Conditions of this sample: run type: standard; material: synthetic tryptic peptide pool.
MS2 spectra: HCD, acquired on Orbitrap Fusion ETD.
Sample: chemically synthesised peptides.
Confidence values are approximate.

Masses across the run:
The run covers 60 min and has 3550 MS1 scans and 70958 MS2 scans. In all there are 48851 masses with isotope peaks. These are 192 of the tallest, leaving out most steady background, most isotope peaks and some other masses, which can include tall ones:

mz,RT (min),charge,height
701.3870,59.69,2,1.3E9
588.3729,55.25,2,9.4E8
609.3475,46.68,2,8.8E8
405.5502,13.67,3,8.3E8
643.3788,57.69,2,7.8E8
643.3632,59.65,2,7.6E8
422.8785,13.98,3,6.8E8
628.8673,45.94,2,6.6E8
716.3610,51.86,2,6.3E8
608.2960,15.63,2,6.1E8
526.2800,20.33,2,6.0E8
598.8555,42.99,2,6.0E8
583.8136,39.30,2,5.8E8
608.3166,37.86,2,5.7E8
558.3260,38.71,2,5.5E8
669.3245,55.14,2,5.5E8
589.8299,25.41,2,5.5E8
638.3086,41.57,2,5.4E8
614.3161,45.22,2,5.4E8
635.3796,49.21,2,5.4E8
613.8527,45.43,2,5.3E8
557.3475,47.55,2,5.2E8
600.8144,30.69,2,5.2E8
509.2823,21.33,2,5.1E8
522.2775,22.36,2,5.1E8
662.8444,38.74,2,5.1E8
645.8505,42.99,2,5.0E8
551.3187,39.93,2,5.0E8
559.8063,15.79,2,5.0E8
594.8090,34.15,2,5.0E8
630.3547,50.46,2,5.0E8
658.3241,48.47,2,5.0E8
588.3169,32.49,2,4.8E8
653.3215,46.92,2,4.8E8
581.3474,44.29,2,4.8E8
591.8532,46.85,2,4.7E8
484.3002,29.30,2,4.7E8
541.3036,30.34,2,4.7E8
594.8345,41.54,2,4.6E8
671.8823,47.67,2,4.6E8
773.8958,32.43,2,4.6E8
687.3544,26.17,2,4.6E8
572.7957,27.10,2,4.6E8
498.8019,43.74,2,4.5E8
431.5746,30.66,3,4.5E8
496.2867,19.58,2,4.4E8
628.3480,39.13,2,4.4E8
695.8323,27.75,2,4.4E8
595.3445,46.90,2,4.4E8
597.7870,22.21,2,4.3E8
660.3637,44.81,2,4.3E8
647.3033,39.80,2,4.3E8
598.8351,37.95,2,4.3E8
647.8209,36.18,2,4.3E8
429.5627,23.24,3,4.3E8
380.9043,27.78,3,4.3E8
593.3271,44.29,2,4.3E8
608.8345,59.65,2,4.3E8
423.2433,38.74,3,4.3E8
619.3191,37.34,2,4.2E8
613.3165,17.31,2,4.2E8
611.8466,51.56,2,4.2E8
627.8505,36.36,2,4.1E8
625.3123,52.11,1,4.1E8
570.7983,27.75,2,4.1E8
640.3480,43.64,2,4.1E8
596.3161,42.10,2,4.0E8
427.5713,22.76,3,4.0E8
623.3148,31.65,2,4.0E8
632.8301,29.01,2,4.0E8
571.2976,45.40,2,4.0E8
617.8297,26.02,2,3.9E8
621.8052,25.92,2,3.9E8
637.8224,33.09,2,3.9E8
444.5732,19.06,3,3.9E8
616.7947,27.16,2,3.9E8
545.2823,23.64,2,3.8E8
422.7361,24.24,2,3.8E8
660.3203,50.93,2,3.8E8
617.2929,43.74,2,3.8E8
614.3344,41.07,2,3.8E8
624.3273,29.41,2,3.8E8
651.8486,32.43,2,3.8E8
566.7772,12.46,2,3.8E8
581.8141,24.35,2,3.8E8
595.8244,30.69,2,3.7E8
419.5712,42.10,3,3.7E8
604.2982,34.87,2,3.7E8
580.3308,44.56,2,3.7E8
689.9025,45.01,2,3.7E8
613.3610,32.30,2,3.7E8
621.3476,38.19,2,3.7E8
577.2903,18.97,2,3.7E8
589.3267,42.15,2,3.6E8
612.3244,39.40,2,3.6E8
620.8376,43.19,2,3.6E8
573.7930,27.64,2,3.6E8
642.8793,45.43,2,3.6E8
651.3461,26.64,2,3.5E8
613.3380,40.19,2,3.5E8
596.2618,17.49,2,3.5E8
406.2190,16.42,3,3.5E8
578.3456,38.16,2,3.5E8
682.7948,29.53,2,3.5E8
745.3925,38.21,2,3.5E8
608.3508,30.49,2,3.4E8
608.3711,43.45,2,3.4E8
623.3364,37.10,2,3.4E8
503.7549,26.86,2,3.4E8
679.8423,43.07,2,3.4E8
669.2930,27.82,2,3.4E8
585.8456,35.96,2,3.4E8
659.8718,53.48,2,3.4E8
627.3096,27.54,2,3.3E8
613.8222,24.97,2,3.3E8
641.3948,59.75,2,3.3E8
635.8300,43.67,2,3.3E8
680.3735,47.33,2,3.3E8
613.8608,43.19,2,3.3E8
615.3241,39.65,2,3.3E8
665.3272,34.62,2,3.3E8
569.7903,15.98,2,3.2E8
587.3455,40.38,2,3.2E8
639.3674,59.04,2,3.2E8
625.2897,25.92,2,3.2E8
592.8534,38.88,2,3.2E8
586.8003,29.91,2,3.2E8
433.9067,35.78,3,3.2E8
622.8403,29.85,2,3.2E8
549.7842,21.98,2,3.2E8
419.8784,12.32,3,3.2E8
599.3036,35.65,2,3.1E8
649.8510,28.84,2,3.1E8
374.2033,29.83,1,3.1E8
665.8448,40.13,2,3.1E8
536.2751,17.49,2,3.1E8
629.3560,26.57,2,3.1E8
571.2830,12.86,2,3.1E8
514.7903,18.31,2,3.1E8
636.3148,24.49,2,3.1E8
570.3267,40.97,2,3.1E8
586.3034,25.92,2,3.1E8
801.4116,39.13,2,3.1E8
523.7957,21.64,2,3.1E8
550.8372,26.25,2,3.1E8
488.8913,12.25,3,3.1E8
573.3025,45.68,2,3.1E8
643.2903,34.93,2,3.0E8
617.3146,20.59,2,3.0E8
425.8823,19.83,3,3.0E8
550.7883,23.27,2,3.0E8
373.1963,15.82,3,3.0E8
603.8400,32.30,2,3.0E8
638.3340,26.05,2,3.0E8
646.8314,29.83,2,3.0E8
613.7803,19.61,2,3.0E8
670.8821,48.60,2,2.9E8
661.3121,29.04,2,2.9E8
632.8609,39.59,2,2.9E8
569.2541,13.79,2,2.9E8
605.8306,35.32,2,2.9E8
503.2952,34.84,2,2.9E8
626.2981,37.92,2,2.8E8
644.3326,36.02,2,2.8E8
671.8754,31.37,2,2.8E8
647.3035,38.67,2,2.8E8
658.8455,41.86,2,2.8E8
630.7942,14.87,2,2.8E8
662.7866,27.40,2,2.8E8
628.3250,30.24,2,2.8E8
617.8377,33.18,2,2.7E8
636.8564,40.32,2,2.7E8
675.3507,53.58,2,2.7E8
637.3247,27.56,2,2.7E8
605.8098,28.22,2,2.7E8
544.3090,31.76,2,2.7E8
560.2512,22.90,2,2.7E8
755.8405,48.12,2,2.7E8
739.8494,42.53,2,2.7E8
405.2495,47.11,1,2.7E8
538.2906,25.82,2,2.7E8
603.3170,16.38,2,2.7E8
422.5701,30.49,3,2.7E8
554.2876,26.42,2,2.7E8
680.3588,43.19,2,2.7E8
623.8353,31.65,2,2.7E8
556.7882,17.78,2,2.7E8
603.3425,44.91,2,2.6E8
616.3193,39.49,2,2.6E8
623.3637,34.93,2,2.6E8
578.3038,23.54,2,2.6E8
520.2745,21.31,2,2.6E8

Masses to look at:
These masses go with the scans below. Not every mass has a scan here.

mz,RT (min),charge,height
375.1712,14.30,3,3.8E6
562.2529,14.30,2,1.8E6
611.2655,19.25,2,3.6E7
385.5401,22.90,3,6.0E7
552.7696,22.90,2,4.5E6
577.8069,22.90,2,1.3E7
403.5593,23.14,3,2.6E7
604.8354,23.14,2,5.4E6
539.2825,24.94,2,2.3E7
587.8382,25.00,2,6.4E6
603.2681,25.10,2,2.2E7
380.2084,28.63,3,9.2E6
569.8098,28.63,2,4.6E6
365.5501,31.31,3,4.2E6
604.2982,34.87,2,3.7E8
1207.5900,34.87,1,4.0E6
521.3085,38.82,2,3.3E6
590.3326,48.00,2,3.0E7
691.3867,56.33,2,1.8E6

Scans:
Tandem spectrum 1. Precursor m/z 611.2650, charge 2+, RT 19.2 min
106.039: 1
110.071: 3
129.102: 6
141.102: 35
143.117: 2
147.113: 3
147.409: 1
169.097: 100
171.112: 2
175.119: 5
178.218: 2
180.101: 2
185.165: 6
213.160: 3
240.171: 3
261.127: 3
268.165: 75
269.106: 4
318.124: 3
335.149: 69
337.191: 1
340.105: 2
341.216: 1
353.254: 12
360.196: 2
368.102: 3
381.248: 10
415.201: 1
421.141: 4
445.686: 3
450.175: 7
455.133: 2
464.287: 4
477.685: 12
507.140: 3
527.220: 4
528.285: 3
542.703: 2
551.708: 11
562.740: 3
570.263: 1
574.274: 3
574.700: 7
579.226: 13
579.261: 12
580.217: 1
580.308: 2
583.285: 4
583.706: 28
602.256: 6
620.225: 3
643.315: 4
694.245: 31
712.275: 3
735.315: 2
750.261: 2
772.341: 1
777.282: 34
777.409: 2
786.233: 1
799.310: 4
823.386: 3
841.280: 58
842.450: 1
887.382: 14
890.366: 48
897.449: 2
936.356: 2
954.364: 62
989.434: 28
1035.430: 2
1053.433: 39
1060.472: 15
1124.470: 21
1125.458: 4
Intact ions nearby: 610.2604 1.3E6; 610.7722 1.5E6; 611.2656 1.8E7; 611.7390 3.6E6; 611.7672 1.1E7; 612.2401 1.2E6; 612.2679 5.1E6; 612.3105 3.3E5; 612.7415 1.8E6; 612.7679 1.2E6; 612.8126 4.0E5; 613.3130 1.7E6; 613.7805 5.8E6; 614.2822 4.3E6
Assignment: PAVIM[Oxidation]DEDC[Carbamidomethyl]R
Conf.: 0.99
Runners-up: -
Peak assignments: 169.097 -> b(2), 268.165 -> b(3), 335.149 -> y(2), 954.364 -> y(7), 841.280 -> y(6), 890.366 -> y(7)-CH4SO, 1053.433 -> y(8), 141.102 -> a(2), 777.282 -> y(6)-CH4SO, 694.245 -> y(5), 989.434 -> y(8)-CH4SO, 1124.470 -> y(9), 1060.472 -> y(9)-CH4SO, 887.382 -> b(8), 477.685 -> y(7)(2+), 579.261 -> prec-CH4SO(2+), 353.254 -> a(4), 381.248 -> b(4), 450.175 -> y(3), 185.165 -> internal VI-CO, 602.256 -> prec-H2O(2+), 175.119 -> y(1), 643.315 -> b(6), 1125.458 -> y(9) isotope, 464.287 -> b(5)-CH4SO, 421.141 -> y(6)(2+), 527.220 -> y(8)(2+), 445.686 -> y(7)-CH4SO(2+), 240.171 -> a(3), 528.285 -> b(5), 261.127 -> internal IM[Oxidation], 823.386 -> b(8)-CH4SO, 213.160 -> internal VI, 318.124 -> y(2)-NH3, 562.740 -> y(9)(2+), 507.140 -> internal M[Oxidation]DED, 171.112 -> internal AV, 1035.430 -> y(8)-H2O, 936.356 -> y(7)-H2O, 143.117 -> internal AV-CO, 360.196 -> internal VIM[Oxidation]

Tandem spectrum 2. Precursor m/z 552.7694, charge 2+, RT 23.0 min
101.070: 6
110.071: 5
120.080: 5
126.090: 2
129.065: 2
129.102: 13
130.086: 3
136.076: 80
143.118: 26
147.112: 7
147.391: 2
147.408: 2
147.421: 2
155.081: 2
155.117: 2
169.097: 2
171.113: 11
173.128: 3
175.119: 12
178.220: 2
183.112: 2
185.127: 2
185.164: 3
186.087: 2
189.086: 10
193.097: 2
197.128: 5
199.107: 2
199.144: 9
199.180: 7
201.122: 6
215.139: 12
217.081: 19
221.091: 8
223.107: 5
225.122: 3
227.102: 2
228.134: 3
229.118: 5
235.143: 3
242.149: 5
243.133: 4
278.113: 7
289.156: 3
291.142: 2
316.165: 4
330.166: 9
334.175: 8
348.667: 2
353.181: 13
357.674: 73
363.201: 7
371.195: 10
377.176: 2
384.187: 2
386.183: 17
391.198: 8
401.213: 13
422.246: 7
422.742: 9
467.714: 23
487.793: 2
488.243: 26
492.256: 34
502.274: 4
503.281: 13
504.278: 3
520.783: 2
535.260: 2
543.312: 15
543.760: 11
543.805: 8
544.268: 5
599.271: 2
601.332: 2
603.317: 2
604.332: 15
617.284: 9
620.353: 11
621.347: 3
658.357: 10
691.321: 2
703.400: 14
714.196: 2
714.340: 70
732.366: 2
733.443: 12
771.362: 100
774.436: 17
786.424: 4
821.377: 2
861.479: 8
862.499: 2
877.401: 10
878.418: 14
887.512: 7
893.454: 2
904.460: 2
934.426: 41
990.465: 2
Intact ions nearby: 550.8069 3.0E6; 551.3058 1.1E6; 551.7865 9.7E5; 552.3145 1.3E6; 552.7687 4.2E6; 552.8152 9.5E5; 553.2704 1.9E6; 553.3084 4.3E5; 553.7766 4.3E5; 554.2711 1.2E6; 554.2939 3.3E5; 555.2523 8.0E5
Assignment: LGYGPESPER
Conf.: 0.99
Runners-up: -
Peak assignments: 771.362 -> y(7), 136.076 -> immonium Y, 357.674 -> y(6)(2+), 714.340 -> y(6), 934.426 -> y(8), 488.243 -> b(5), 143.118 -> a(2), 467.714 -> y(8)(2+), 217.081 -> internal ES, 386.183 -> y(7)(2+), 401.213 -> y(3), 175.119 -> y(1), 543.760 -> prec-H2O(2+), 171.113 -> b(2), 189.086 -> internal ES-CO, 617.284 -> b(6), 391.198 -> b(4), 334.175 -> b(3), 221.091 -> internal GY, 363.201 -> a(4), 278.113 -> internal GYG, 544.268 -> prec-H2O(2+) isotope, 316.165 -> b(3)-H2O, 227.102 -> internal PE, 193.097 -> internal GY-CO, 199.107 -> internal PE-CO, 155.081 -> internal GP, 377.176 -> y(7)-H2O(2+), 348.667 -> y(6)-H2O(2+), 384.187 -> y(3)-NH3

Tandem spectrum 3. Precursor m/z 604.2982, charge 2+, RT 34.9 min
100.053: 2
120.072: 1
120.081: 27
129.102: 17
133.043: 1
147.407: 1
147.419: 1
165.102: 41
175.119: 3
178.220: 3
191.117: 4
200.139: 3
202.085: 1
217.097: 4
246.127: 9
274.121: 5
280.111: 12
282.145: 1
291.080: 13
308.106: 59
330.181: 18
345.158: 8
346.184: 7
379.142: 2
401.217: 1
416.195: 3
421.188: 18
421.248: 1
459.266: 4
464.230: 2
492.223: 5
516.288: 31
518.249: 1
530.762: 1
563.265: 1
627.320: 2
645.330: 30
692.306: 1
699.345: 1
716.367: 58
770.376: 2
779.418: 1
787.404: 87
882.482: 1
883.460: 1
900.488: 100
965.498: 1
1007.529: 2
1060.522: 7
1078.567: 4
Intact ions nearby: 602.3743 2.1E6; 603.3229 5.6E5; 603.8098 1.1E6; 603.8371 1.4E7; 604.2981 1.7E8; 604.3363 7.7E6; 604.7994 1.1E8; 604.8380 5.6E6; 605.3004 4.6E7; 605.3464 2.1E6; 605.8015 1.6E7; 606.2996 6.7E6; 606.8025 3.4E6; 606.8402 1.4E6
Assignment: FC[Carbamidomethyl]LAAEGLGNR
Conf.: 0.99
Runners-up: -
Peak assignments: 900.488 -> y(9), 787.404 -> y(8), 308.106 -> b(2), 716.367 -> y(7), 516.288 -> y(5), 645.330 -> y(6), 120.081 -> immonium F, 421.188 -> b(3), 280.111 -> a(2), 246.127 -> internal C[Carbamidomethyl]L-CO, 345.158 -> internal C[Carbamidomethyl]LA, 1060.522 -> y(10), 346.184 -> y(3), 492.223 -> b(4), 274.121 -> internal C[Carbamidomethyl]L, 459.266 -> y(4), 175.119 -> y(1), 416.195 -> internal C[Carbamidomethyl]LAA, 464.230 -> a(4), 770.376 -> y(8)-NH3, 627.320 -> y(6)-H2O, 530.762 -> y(10)(2+), 883.460 -> y(9)-NH3, 882.482 -> y(9)-H2O, 133.043 -> immonium C(cam), 699.345 -> y(7)-NH3, 563.265 -> b(5), 692.306 -> b(6)

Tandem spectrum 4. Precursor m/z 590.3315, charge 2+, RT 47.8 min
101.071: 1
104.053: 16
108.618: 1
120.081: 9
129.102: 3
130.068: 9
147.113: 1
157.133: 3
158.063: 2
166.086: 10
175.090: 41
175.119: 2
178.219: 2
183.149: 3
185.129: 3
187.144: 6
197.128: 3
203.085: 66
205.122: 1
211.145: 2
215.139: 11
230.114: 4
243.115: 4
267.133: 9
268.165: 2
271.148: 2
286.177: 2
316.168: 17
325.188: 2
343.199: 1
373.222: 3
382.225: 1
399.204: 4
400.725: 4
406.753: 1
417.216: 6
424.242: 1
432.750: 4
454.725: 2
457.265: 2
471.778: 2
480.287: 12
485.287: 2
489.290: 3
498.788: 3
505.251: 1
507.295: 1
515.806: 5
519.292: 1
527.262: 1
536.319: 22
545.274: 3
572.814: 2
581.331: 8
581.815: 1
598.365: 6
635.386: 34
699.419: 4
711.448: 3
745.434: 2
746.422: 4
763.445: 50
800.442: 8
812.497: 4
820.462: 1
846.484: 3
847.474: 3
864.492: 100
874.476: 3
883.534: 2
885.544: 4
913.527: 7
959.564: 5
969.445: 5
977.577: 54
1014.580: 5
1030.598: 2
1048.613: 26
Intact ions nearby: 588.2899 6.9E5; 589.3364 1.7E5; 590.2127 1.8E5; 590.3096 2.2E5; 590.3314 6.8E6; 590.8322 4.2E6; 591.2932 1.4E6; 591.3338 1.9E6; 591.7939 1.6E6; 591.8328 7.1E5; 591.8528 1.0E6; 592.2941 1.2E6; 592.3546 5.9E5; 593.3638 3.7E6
Assignment: MALTQVRLTF
Conf.: 0.99
Runners-up: -
Peak assignments: 864.492 -> y(7), 203.085 -> b(2), 977.577 -> y(8), 763.445 -> y(6), 175.090 -> a(2), 635.386 -> y(5), 1048.613 -> y(9), 536.319 -> y(4), 316.168 -> b(3), 104.053 -> immonium M, 480.287 -> y(8)-H2O(2+), 215.139 -> internal LT, 166.086 -> y(1), 267.133 -> y(2), 120.081 -> immonium F, 800.442 -> b(7), 913.527 -> b(8), 187.144 -> internal LT-CO, 417.216 -> b(4), 515.806 -> y(9)-H2O(2+), 959.564 -> y(8)-H2O, 1014.580 -> b(9), 746.422 -> y(6)-NH3, 399.204 -> b(4)-H2O, 432.750 -> y(7)(2+), 400.725 -> b(7)(2+), 230.114 -> internal TQ, 885.544 -> a(8), 373.222 -> y(6)-H2O(2+), 847.474 -> y(7)-H2O isotope, 185.129 -> internal AL, 846.484 -> y(7)-H2O, 545.274 -> b(5), 157.133 -> internal AL-CO, 197.128 -> internal LT-H2O, 498.788 -> b(9)-H2O(2+), 489.290 -> y(8)(2+), 286.177 -> internal ALT, 325.188 -> internal LTQ-H2O, 1030.598 -> y(9)-H2O, 745.434 -> y(6)-H2O, 485.287 -> internal TQVR, 268.165 -> internal ALT-H2O, 457.265 -> b(8)(2+), 101.071 -> immonium Q, 519.292 -> y(4)-NH3, 527.262 -> b(5)-H2O, 581.815 -> prec-NH3(2+), 343.199 -> internal LTQ, 382.225 -> y(6)(2+)

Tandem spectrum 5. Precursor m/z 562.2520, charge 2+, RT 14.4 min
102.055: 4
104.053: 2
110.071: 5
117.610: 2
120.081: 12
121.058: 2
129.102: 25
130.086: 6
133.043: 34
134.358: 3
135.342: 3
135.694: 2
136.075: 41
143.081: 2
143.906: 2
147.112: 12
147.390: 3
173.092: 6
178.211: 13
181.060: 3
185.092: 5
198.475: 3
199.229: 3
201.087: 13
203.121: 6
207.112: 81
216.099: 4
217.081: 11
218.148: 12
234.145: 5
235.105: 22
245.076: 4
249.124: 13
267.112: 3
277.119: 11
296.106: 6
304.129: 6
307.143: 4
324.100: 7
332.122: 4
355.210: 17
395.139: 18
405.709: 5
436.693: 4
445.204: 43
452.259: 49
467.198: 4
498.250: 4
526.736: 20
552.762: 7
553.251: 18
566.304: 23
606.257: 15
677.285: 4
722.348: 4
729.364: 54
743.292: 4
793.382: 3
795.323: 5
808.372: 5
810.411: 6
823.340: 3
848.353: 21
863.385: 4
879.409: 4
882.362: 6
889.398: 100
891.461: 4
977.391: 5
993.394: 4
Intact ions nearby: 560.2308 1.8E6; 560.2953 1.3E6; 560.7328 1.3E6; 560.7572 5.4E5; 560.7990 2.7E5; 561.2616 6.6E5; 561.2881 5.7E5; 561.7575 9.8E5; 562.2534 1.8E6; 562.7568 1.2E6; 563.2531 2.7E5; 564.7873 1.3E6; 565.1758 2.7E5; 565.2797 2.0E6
Assignment: AYC[Carbamidomethyl]YNPHAK
Conf.: 0.99
Runners-up: -
Peak assignments: 889.398 -> y(7), 207.112 -> a(2), 729.364 -> y(6), 452.259 -> y(4), 445.204 -> y(7)(2+), 136.075 -> immonium Y, 133.043 -> immonium C(cam), 129.102 -> y(1)-H2O, 566.304 -> y(5), 235.105 -> b(2), 526.736 -> y(8)(2+), 395.139 -> b(3), 553.251 -> prec-H2O(2+), 355.210 -> y(3), 147.112 -> y(1), 218.148 -> y(2), 324.100 -> internal YC[Carbamidomethyl], 130.086 -> y(1)-NH3, 296.106 -> internal YC[Carbamidomethyl]-CO, 977.391 -> b(8), 110.071 -> immonium H, 436.693 -> y(7)-NH3(2+)

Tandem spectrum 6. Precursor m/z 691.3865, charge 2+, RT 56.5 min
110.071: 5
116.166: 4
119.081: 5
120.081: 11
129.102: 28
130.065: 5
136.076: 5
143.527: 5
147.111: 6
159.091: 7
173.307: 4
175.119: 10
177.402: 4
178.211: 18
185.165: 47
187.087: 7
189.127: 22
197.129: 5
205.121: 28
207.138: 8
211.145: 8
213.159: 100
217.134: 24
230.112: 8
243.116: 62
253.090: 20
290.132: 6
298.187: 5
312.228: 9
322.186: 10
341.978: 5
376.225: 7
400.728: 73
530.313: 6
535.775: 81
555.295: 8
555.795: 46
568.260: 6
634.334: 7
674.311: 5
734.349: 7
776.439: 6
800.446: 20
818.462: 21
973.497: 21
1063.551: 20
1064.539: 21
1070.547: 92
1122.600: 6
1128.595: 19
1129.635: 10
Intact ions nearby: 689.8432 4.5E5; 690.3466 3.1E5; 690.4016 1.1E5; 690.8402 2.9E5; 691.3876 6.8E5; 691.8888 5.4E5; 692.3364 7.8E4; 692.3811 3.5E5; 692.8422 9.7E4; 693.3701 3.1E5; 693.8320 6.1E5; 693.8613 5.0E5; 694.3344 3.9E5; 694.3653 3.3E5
Assignment: unknown

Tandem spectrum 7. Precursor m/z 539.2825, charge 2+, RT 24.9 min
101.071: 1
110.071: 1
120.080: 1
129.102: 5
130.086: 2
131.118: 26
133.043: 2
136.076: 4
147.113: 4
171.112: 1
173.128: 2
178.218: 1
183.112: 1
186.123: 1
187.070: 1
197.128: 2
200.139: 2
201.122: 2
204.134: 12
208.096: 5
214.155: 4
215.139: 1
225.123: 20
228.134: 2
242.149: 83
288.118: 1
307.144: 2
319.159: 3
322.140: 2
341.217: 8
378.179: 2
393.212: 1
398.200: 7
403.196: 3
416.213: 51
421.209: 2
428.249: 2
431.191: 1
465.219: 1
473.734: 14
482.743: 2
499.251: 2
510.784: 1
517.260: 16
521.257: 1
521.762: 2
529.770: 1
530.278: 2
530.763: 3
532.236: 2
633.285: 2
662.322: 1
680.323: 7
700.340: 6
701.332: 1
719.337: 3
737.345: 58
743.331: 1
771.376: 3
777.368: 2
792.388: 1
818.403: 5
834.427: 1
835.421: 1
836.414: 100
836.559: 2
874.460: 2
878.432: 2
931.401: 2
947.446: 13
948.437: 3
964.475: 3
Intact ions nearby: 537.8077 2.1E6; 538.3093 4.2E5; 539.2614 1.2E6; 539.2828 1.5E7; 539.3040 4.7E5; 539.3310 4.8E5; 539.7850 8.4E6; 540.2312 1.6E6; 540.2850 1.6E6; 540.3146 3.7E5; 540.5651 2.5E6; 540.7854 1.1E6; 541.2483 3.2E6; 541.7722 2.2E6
Assignment: LQVGYTPDGK
Conf.: 0.99
Runners-up: -
Peak assignments: 836.414 -> y(8), 242.149 -> b(2), 737.345 -> y(7), 416.213 -> y(4), 225.123 -> b(2)-NH3, 517.260 -> y(5), 473.734 -> y(9)-H2O(2+), 947.446 -> y(9)-NH3, 204.134 -> y(2), 341.217 -> b(3), 680.323 -> y(6), 398.200 -> y(4)-H2O, 818.403 -> y(8)-H2O, 129.102 -> y(1)-H2O, 214.155 -> a(2), 136.076 -> immonium Y, 147.113 -> y(1), 530.763 -> prec-NH3(2+), 719.337 -> y(7)-H2O, 964.475 -> y(9), 948.437 -> y(9)-NH3 isotope, 319.159 -> y(3), 421.209 -> internal VGYT, 200.139 -> internal QV-CO, 499.251 -> y(5)-H2O, 530.278 -> prec-H2O(2+), 228.134 -> internal QV, 482.743 -> y(9)(2+), 322.140 -> internal GYT, 130.086 -> y(1)-NH3, 186.123 -> y(2)-H2O, 101.071 -> immonium Q

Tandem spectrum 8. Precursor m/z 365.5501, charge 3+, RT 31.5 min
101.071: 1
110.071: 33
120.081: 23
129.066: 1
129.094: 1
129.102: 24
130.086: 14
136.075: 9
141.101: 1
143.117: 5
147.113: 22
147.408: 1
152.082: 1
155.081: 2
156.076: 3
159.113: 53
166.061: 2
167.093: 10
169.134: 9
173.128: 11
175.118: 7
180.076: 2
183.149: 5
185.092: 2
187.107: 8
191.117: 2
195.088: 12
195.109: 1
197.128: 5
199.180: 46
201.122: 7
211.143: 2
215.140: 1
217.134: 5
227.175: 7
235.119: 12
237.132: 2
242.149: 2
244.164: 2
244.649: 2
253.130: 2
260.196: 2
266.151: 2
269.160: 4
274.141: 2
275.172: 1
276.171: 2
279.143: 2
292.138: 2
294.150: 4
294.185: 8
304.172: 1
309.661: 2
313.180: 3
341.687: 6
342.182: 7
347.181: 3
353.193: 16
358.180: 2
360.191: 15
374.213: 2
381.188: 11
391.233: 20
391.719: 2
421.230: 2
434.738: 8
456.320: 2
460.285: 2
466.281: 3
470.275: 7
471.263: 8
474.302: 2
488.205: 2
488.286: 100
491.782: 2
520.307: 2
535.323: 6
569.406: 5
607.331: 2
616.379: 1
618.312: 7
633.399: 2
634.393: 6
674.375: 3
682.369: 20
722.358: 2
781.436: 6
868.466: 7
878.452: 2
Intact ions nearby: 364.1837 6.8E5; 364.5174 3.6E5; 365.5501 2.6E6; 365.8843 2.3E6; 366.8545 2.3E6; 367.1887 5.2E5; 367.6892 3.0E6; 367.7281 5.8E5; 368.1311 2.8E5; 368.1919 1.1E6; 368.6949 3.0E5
Assignment: LLSVGHPPFK
Conf.: 0.99
Runners-up: -
Peak assignments: 488.286 -> y(4), 159.113 -> internal SV-CO, 199.180 -> a(2), 110.071 -> immonium H, 129.102 -> y(1)-H2O, 120.081 -> immonium F, 147.113 -> y(1), 682.369 -> y(6), 391.233 -> y(3), 130.086 -> y(1)-NH3, 195.088 -> internal GH, 235.119 -> internal HP, 381.188 -> internal SVGH, 173.128 -> internal LS-CO, 167.093 -> internal GH-CO, 434.738 -> y(8)(2+), 187.107 -> internal SV, 471.263 -> y(4)-NH3, 294.185 -> y(2), 227.175 -> b(2), 470.275 -> y(4)-H2O, 342.182 -> internal PPF, 868.466 -> y(8), 201.122 -> internal LS, 781.436 -> y(7), 341.687 -> y(6)(2+), 313.180 -> y(5)(2+), 374.213 -> y(3)-NH3, 292.138 -> internal GHP, 276.171 -> y(2)-H2O, 244.649 -> y(4)(2+), 195.109 -> internal PP

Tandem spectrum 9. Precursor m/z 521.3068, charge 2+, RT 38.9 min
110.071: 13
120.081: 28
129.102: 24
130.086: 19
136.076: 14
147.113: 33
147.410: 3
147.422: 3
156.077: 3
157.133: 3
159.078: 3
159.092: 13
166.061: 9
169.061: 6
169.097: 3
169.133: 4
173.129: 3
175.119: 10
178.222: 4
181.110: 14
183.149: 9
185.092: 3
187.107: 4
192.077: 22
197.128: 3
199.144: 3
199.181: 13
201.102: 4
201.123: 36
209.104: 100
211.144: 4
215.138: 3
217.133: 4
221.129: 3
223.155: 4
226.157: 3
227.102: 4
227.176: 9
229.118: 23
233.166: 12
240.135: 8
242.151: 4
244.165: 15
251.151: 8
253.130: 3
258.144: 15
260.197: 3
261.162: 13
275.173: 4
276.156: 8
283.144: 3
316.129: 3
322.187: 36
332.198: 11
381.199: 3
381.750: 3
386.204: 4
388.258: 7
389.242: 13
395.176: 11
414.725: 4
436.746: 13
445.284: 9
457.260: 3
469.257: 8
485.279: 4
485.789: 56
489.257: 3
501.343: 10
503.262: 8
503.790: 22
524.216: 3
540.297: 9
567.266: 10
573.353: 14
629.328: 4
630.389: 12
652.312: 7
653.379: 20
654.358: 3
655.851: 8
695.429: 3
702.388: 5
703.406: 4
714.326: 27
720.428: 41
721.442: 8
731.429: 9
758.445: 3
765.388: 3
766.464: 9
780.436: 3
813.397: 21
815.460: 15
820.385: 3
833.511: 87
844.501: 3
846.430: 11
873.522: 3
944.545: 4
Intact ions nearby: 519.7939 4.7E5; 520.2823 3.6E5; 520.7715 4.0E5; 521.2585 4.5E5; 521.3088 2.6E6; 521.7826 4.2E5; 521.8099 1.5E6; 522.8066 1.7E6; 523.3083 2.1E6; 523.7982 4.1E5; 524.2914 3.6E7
Assignment: AHLFALLEK
Conf.: 0.99
Runners-up: -
Peak assignments: 209.104 -> b(2), 833.511 -> y(7), 485.789 -> y(8)(2+), 720.428 -> y(6), 322.187 -> b(3), 147.113 -> y(1), 120.081 -> immonium F, 129.102 -> y(1)-H2O, 653.379 -> b(6), 130.086 -> y(1)-NH3, 258.144 -> y(2)-H2O, 573.353 -> y(5), 181.110 -> a(2), 261.162 -> internal LF, 389.242 -> y(3), 199.181 -> internal LL-CO, 110.071 -> immonium H, 233.166 -> internal LF-CO, 332.198 -> internal LFA, 227.176 -> internal LL, 445.284 -> internal LFAL, 766.464 -> b(7), 540.297 -> b(5), 721.442 -> y(6) isotope, 276.156 -> y(2), 251.151 -> internal HL, 469.257 -> b(4), 703.406 -> y(6)-NH3, 223.155 -> internal HL-CO

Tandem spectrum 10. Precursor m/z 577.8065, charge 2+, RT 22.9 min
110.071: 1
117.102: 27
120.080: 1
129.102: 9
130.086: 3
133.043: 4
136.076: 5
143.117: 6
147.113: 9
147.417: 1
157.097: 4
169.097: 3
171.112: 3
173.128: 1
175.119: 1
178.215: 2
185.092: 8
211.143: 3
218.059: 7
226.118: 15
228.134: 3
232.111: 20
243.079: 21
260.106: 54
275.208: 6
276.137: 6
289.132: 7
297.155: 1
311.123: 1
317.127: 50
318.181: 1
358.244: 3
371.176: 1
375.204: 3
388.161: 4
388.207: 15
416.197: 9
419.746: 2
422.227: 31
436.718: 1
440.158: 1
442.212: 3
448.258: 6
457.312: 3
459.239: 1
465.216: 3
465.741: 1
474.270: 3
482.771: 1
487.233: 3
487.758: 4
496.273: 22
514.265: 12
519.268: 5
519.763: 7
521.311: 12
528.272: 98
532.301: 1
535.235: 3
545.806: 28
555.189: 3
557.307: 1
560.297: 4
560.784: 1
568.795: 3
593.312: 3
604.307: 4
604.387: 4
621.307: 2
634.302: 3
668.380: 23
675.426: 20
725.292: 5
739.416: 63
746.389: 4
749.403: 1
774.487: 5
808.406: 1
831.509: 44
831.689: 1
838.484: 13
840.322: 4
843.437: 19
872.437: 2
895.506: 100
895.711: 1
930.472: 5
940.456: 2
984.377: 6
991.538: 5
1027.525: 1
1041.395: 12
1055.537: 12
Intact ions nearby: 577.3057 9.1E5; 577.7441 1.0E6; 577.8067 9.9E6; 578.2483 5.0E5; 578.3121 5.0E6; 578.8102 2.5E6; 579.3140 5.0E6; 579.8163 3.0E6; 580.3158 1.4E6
Assignment: VC[Carbamidomethyl]GVAFVM[Oxidation]KK
Conf.: 0.99
Runners-up: -
Peak assignments: 895.506 -> y(8), 528.272 -> y(9)(2+), 739.416 -> y(6), 260.106 -> b(2), 317.127 -> b(3), 831.509 -> y(8)-CH4SO, 545.806 -> prec-CH4SO(2+), 668.380 -> y(5), 496.273 -> y(9)-CH4SO(2+), 232.111 -> a(2), 675.426 -> y(6)-CH4SO, 388.207 -> a(4), 838.484 -> y(7), 1055.537 -> y(9), 521.311 -> y(4), 129.102 -> y(1)-H2O, 147.113 -> y(1), 416.197 -> b(4), 218.059 -> internal C[Carbamidomethyl]G, 519.763 -> y(9)-NH3(2+), 289.132 -> a(3), 275.208 -> y(2), 448.258 -> y(8)(2+), 143.117 -> internal VA-CO, 276.137 -> internal M[Oxidation]K, 991.538 -> y(9)-CH4SO, 774.487 -> y(7)-CH4SO, 604.387 -> y(5)-CH4SO, 133.043 -> immonium C(cam), 388.161 -> internal C[Carbamidomethyl]GVA, 157.097 -> internal GV, 358.244 -> y(3)-CH4SO, 375.204 -> internal VM[Oxidation]K, 171.112 -> internal VA, 634.302 -> b(6), 465.216 -> internal AFVM[Oxidation], 228.134 -> internal GVA, 130.086 -> y(1)-NH3, 487.233 -> b(5), 457.312 -> y(4)-CH4SO, 419.746 -> y(7)(2+), 459.239 -> a(5), 120.080 -> immonium F, 318.181 -> internal VAF

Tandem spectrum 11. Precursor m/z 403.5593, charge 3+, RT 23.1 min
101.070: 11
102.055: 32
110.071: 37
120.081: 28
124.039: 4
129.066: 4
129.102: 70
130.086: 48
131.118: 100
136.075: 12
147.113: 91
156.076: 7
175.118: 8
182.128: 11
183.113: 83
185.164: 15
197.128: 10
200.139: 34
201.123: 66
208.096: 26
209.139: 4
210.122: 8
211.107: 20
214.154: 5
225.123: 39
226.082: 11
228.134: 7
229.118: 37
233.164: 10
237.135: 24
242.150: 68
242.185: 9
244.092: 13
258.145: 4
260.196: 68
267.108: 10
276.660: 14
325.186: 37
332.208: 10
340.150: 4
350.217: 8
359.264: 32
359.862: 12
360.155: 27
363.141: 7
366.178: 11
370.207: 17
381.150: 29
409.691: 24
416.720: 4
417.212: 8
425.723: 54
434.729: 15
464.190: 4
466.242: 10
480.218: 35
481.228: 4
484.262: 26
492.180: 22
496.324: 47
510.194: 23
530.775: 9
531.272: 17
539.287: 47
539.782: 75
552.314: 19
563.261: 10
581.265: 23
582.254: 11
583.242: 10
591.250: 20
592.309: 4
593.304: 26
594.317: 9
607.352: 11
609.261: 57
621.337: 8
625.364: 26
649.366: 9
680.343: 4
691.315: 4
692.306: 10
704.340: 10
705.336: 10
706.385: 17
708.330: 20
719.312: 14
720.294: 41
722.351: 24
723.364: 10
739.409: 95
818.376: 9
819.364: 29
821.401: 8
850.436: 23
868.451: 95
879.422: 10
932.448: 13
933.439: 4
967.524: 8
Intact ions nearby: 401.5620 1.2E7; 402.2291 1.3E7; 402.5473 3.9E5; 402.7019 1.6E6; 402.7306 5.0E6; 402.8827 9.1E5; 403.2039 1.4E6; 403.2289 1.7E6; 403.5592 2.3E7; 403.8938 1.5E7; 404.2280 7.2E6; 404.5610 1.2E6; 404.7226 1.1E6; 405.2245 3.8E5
Assignment: LQVENEHVLK
Conf.: 0.99
Runners-up: -
Peak assignments: 868.451 -> y(7), 739.409 -> y(6), 147.113 -> y(1), 539.782 -> y(9)-NH3(2+), 129.102 -> y(1)-H2O, 260.196 -> y(2), 242.150 -> b(2), 201.123 -> internal VE-CO, 130.086 -> y(1)-NH3, 539.287 -> y(9)-H2O(2+), 496.324 -> y(4), 225.123 -> b(2)-NH3, 110.071 -> immonium H, 229.118 -> internal VE, 480.218 -> internal NEHV, 200.139 -> internal QV-CO, 102.055 -> immonium E, 359.264 -> y(3), 381.150 -> internal NEH, 484.262 -> y(8)(2+), 625.364 -> y(5), 237.135 -> internal HV, 510.194 -> internal ENEH, 211.107 -> internal VE-H2O, 370.207 -> y(6)(2+), 434.729 -> y(7)(2+), 932.448 -> b(8)-NH3, 244.092 -> internal EN, 366.178 -> internal EHV, 226.082 -> internal EN-H2O, 101.070 -> immonium Q, 607.352 -> y(5)-H2O, 267.108 -> internal EH, 242.185 -> y(2)-H2O, 350.217 -> internal HVL, 967.524 -> y(8), 363.141 -> internal NEH-H2O, 228.134 -> internal QV, 214.154 -> a(2), 933.439 -> b(8)-NH3 isotope, 209.139 -> internal HV-CO, 481.228 -> internal NEHV isotope

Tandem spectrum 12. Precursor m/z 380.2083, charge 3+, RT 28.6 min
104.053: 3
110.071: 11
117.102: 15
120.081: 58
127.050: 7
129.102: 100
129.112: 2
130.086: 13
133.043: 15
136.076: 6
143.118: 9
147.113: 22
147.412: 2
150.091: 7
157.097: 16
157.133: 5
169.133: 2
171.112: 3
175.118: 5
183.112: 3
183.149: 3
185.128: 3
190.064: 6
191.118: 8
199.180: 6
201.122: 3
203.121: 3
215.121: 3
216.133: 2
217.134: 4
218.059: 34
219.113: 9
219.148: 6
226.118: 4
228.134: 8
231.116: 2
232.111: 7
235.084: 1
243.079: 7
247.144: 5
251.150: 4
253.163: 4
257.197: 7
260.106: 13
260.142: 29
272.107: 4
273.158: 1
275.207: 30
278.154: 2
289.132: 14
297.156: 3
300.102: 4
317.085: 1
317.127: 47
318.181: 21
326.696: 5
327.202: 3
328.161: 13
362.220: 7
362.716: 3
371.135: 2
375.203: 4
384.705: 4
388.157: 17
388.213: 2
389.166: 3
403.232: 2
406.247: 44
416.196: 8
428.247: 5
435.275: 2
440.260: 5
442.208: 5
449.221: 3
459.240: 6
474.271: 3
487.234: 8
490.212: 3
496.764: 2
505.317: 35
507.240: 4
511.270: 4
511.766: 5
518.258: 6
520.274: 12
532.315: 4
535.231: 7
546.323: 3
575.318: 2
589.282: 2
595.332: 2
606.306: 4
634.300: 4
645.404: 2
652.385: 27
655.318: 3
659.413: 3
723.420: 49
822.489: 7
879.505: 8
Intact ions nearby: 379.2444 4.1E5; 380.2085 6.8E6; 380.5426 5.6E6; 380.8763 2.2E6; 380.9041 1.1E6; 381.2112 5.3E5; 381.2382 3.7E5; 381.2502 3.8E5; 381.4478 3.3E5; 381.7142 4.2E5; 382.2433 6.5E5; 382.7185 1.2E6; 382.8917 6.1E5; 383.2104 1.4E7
Relative to scan 10, the neutral mass is about 16.00 Da lighter. The peaks in common include scan 10's b(2), b(3), b(4), b(5), b(6), y(1) and y(2). Moved by the same mass: that scan's y(4) to 505.317, y(5) to 652.385, y(6) to 723.420, y(7) to 822.489, y(8) to 879.505.
Assignment: VC[Carbamidomethyl]GVAFVMKK
Conf.: 0.99
Runners-up: -
Peak assignments: 129.102 -> y(1)-H2O, 120.081 -> immonium F, 723.420 -> y(6), 317.127 -> b(3), 406.247 -> y(3), 505.317 -> y(4), 218.059 -> internal C[Carbamidomethyl]G, 275.207 -> y(2), 260.142 -> internal MK, 652.385 -> y(5), 147.113 -> y(1), 318.181 -> y(5)-NH3(2+), 157.097 -> internal GV, 133.043 -> immonium C(cam), 289.132 -> a(3), 260.106 -> b(2), 130.086 -> y(1)-NH3, 520.274 -> y(9)(2+), 219.113 -> internal AF, 143.118 -> internal VA-CO, 416.196 -> b(4), 487.234 -> b(5), 191.118 -> internal AF-CO, 879.505 -> y(8), 228.134 -> internal GVA, 257.197 -> y(2)-H2O, 822.489 -> y(7), 232.111 -> a(2), 219.148 -> internal FV-CO, 459.240 -> a(5), 190.064 -> internal C[Carbamidomethyl]G-CO, 247.144 -> internal FV, 440.260 -> y(8)(2+), 326.696 -> y(5)(2+), 511.766 -> y(9)-NH3(2+), 606.306 -> a(6), 375.203 -> internal GVAF, 253.163 -> y(4)(2+), 634.300 -> b(6), 104.053 -> immonium M, 171.112 -> internal VA, 449.221 -> internal AFVM, 203.121 -> internal VM-CO, 327.202 -> y(5)(2+) isotope, 231.116 -> internal VM, 403.232 -> y(7)-NH3(2+)

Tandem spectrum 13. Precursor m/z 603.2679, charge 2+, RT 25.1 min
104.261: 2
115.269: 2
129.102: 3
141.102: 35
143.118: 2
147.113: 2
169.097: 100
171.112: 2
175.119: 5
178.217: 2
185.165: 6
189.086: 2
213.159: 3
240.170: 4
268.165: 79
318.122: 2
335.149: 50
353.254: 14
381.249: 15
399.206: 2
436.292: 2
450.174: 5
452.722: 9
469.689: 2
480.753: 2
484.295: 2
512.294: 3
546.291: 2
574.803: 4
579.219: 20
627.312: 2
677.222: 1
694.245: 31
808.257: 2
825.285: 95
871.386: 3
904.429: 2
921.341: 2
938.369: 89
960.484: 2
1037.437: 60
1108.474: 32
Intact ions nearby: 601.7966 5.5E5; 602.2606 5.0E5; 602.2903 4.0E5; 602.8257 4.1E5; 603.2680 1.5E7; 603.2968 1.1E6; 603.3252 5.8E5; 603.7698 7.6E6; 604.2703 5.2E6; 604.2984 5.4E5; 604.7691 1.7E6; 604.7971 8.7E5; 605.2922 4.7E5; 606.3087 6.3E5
Against scan 1, the neutral mass is about 15.99 Da lighter. The peaks in common include scan 1's b(2), b(3), b(4), y(1), y(2), y(3) and y(5). Moved by the same mass: that scan's b(5) to 512.294, b(6) to 627.312, b(8) to 871.386, y(6) to 825.285, y(7) to 938.369.
Assignment: PAVIMDEDC[Carbamidomethyl]R
Conf.: 0.99
Runners-up: -
Peak assignments: 169.097 -> b(2), 825.285 -> y(6), 938.369 -> y(7), 268.165 -> b(3), 1037.437 -> y(8), 335.149 -> y(2), 141.102 -> a(2), 1108.474 -> y(9), 694.245 -> y(5), 579.219 -> y(4), 381.249 -> b(4), 353.254 -> a(4), 185.165 -> internal VI-CO, 450.174 -> y(3), 175.119 -> y(1), 240.170 -> a(3), 871.386 -> b(8), 213.159 -> internal VI, 512.294 -> b(5), 627.312 -> b(6), 318.122 -> y(2)-NH3, 808.257 -> y(6)-NH3, 469.689 -> y(7)(2+), 171.112 -> internal AV, 484.295 -> a(5), 143.118 -> internal AV-CO, 921.341 -> y(7)-NH3, 677.222 -> y(5)-NH3

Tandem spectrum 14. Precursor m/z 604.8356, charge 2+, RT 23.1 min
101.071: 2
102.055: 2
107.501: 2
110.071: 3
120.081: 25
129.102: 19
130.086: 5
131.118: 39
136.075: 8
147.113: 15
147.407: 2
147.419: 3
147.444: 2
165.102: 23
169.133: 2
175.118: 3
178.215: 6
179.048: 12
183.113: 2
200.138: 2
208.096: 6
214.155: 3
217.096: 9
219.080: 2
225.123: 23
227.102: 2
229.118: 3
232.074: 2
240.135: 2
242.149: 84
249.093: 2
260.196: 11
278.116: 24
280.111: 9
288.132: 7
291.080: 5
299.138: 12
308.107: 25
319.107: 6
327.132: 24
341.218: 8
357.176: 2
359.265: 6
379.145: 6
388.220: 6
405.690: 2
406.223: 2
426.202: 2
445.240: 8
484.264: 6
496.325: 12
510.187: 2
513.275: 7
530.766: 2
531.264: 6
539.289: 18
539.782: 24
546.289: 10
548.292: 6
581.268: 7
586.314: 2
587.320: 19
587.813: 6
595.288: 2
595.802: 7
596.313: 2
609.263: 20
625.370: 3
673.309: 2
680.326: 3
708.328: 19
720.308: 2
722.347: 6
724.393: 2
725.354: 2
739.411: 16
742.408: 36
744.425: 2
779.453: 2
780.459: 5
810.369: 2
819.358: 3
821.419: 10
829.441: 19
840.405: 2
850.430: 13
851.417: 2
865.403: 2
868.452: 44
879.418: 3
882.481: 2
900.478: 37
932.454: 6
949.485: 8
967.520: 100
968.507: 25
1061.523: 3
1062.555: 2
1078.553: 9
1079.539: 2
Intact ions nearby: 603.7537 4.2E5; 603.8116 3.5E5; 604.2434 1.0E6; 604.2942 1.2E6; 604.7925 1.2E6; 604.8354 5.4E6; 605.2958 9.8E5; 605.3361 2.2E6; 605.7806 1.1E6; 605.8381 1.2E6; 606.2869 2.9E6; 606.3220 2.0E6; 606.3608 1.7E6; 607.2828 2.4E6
Same neutral mass as scan 11, in a different charge state and at about the same time. Recurring here: scan 11's y(2), y(3), y(4), y(5), y(6), y(7), y(8) and y(8)(2+).
Assignment: LQVENEHVLK
Conf.: 0.99
Runners-up: -
Peak assignments: 967.520 -> y(8), 242.149 -> b(2), 868.452 -> y(7), 539.782 -> y(9)-NH3(2+), 225.123 -> b(2)-NH3, 129.102 -> y(1)-H2O, 539.289 -> y(9)-H2O(2+), 739.411 -> y(6), 147.113 -> y(1), 496.325 -> y(4), 260.196 -> y(2), 1078.553 -> y(9)-NH3, 949.485 -> b(8), 341.218 -> b(3), 359.265 -> y(3), 548.292 -> y(9)(2+), 484.264 -> y(8)(2+), 932.454 -> b(8)-NH3, 130.086 -> y(1)-NH3, 110.071 -> immonium H, 214.155 -> a(2), 625.370 -> y(5), 229.118 -> internal VE, 596.313 -> prec-NH3(2+), 1079.539 -> y(9)-NH3 isotope, 510.187 -> internal ENEH, 1062.555 -> b(9), 101.071 -> immonium Q, 851.417 -> y(7)-NH3, 102.055 -> immonium E, 357.176 -> internal QVE

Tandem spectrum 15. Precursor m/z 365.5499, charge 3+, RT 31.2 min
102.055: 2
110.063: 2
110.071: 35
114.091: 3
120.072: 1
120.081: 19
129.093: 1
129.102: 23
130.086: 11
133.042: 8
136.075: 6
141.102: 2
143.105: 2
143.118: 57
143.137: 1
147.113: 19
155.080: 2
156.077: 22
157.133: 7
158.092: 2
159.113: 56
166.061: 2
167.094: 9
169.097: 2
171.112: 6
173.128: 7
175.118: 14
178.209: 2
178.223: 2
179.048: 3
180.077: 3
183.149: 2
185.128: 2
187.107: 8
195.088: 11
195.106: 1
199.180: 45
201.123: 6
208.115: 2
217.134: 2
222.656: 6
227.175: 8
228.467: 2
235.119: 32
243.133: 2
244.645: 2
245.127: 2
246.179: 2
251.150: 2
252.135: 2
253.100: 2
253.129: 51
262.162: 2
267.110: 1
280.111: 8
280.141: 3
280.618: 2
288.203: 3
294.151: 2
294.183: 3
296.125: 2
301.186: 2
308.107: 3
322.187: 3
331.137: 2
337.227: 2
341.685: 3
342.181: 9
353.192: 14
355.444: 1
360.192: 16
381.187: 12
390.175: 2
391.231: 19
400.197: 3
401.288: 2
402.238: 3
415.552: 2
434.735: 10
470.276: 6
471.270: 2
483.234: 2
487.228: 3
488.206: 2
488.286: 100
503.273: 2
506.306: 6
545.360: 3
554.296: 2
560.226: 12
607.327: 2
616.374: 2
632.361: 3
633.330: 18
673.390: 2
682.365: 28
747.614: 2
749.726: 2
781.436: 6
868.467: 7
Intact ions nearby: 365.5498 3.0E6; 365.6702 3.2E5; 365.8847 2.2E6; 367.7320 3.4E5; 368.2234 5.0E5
The same precursor as scan 8 and at about the same time. Recurring here: that scan's y(3), y(4), y(4)(2+), y(6), y(6)(2+), y(7), y(8) and y(8)(2+).
Assignment: LLSVGHPPFK
Conf.: 0.99
Runners-up: -
Peak assignments: 488.286 -> y(4), 199.180 -> a(2), 110.071 -> immonium H, 682.365 -> y(6), 129.102 -> y(1)-H2O, 147.113 -> y(1), 120.081 -> immonium F, 391.231 -> y(3), 381.187 -> internal SVGH, 130.086 -> y(1)-NH3, 434.735 -> y(8)(2+), 342.181 -> internal PPF, 227.175 -> b(2), 868.467 -> y(8), 781.436 -> y(7), 470.276 -> y(4)-H2O, 294.183 -> y(2), 341.685 -> y(6)(2+), 294.151 -> internal VGH, 244.645 -> y(4)(2+)

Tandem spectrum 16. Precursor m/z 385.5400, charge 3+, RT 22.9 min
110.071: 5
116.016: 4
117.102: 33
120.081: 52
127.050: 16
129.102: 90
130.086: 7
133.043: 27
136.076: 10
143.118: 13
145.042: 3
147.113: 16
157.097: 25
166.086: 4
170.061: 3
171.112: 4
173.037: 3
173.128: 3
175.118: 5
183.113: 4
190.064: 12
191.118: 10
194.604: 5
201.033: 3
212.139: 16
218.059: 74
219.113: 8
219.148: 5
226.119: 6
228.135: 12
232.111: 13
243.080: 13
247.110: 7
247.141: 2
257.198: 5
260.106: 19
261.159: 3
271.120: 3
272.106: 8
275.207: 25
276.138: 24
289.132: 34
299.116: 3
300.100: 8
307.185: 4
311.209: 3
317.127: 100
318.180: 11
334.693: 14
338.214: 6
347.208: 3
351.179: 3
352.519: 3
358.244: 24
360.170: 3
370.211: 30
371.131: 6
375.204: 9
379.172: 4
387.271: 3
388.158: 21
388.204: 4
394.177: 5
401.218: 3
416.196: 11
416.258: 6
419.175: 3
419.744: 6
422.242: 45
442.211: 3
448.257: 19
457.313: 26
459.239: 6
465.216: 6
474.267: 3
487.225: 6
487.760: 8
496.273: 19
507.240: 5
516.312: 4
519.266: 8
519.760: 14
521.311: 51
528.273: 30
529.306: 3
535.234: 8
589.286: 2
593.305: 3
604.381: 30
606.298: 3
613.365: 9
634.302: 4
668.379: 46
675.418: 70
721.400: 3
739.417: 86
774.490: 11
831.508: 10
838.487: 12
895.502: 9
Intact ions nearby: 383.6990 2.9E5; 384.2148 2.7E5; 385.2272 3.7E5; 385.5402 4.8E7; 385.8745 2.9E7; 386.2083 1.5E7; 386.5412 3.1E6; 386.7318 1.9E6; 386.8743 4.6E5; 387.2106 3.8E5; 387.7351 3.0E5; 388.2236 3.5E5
The same neutral mass as scan 10, in a different charge state and at about the same time. The peaks in common include that scan's y(4), y(5), y(6), y(7), y(7)(2+), y(8), y(8)(2+) and y(9)(2+).
Assignment: VC[Carbamidomethyl]GVAFVM[Oxidation]KK
Conf.: 0.99
Runners-up: -
Peak assignments: 317.127 -> b(3), 129.102 -> y(1)-H2O, 739.417 -> y(6), 218.059 -> internal C[Carbamidomethyl]G, 675.418 -> y(6)-CH4SO, 120.081 -> immonium F, 521.311 -> y(4), 668.379 -> y(5), 422.242 -> y(3), 289.132 -> a(3), 528.273 -> y(9)(2+), 370.211 -> y(6)(2+), 604.381 -> y(5)-CH4SO, 133.043 -> immonium C(cam), 457.313 -> y(4)-CH4SO, 275.207 -> y(2), 157.097 -> internal GV, 358.244 -> y(3)-CH4SO, 276.138 -> internal M[Oxidation]K, 388.158 -> internal C[Carbamidomethyl]GVA, 448.257 -> y(8)(2+), 496.273 -> y(9)-CH4SO(2+), 260.106 -> b(2), 147.113 -> y(1), 334.693 -> y(5)(2+), 519.760 -> y(9)-NH3(2+), 143.118 -> internal VA-CO, 232.111 -> a(2), 228.135 -> internal GVA, 190.064 -> internal C[Carbamidomethyl]G-CO, 838.487 -> y(7), 318.180 -> internal VAF, 774.490 -> y(7)-CH4SO, 416.196 -> b(4), 191.118 -> internal AF-CO, 831.508 -> y(8)-CH4SO, 375.204 -> internal VM[Oxidation]K, 895.502 -> y(8), 219.113 -> internal AF, 247.110 -> internal VM[Oxidation], 130.086 -> y(1)-NH3, 416.258 -> y(8)-CH4SO(2+), 465.216 -> internal AFVM[Oxidation], 338.214 -> y(6)-CH4SO(2+), 419.744 -> y(7)(2+), 394.177 -> internal FVM[Oxidation], 219.148 -> internal FV-CO, 257.198 -> y(2)-H2O, 171.112 -> internal VA, 634.302 -> b(6), 388.204 -> a(4), 352.519 -> y(9)(3+), 261.159 -> y(4)(2+), 299.116 -> b(3)-H2O, 606.298 -> a(6), 247.141 -> internal FV

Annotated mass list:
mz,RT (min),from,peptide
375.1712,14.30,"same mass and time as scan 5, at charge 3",AYC[Carbamidomethyl]YNPHAK
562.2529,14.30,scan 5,AYC[Carbamidomethyl]YNPHAK
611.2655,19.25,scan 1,PAVIM[Oxidation]DEDC[Carbamidomethyl]R
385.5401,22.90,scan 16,VC[Carbamidomethyl]GVAFVM[Oxidation]KK
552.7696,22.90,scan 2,LGYGPESPER
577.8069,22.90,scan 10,VC[Carbamidomethyl]GVAFVM[Oxidation]KK
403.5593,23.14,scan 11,LQVENEHVLK
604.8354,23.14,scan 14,LQVENEHVLK
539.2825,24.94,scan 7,LQVGYTPDGK
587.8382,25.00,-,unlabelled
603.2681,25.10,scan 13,PAVIMDEDC[Carbamidomethyl]R
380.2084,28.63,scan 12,VC[Carbamidomethyl]GVAFVMKK
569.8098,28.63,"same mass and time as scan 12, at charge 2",VC[Carbamidomethyl]GVAFVMKK
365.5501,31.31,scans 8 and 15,LLSVGHPPFK
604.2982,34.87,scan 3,FC[Carbamidomethyl]LAAEGLGNR
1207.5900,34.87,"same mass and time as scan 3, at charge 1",FC[Carbamidomethyl]LAAEGLGNR
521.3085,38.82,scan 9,AHLFALLEK
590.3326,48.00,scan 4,MALTQVRLTF
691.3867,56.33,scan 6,unlabelled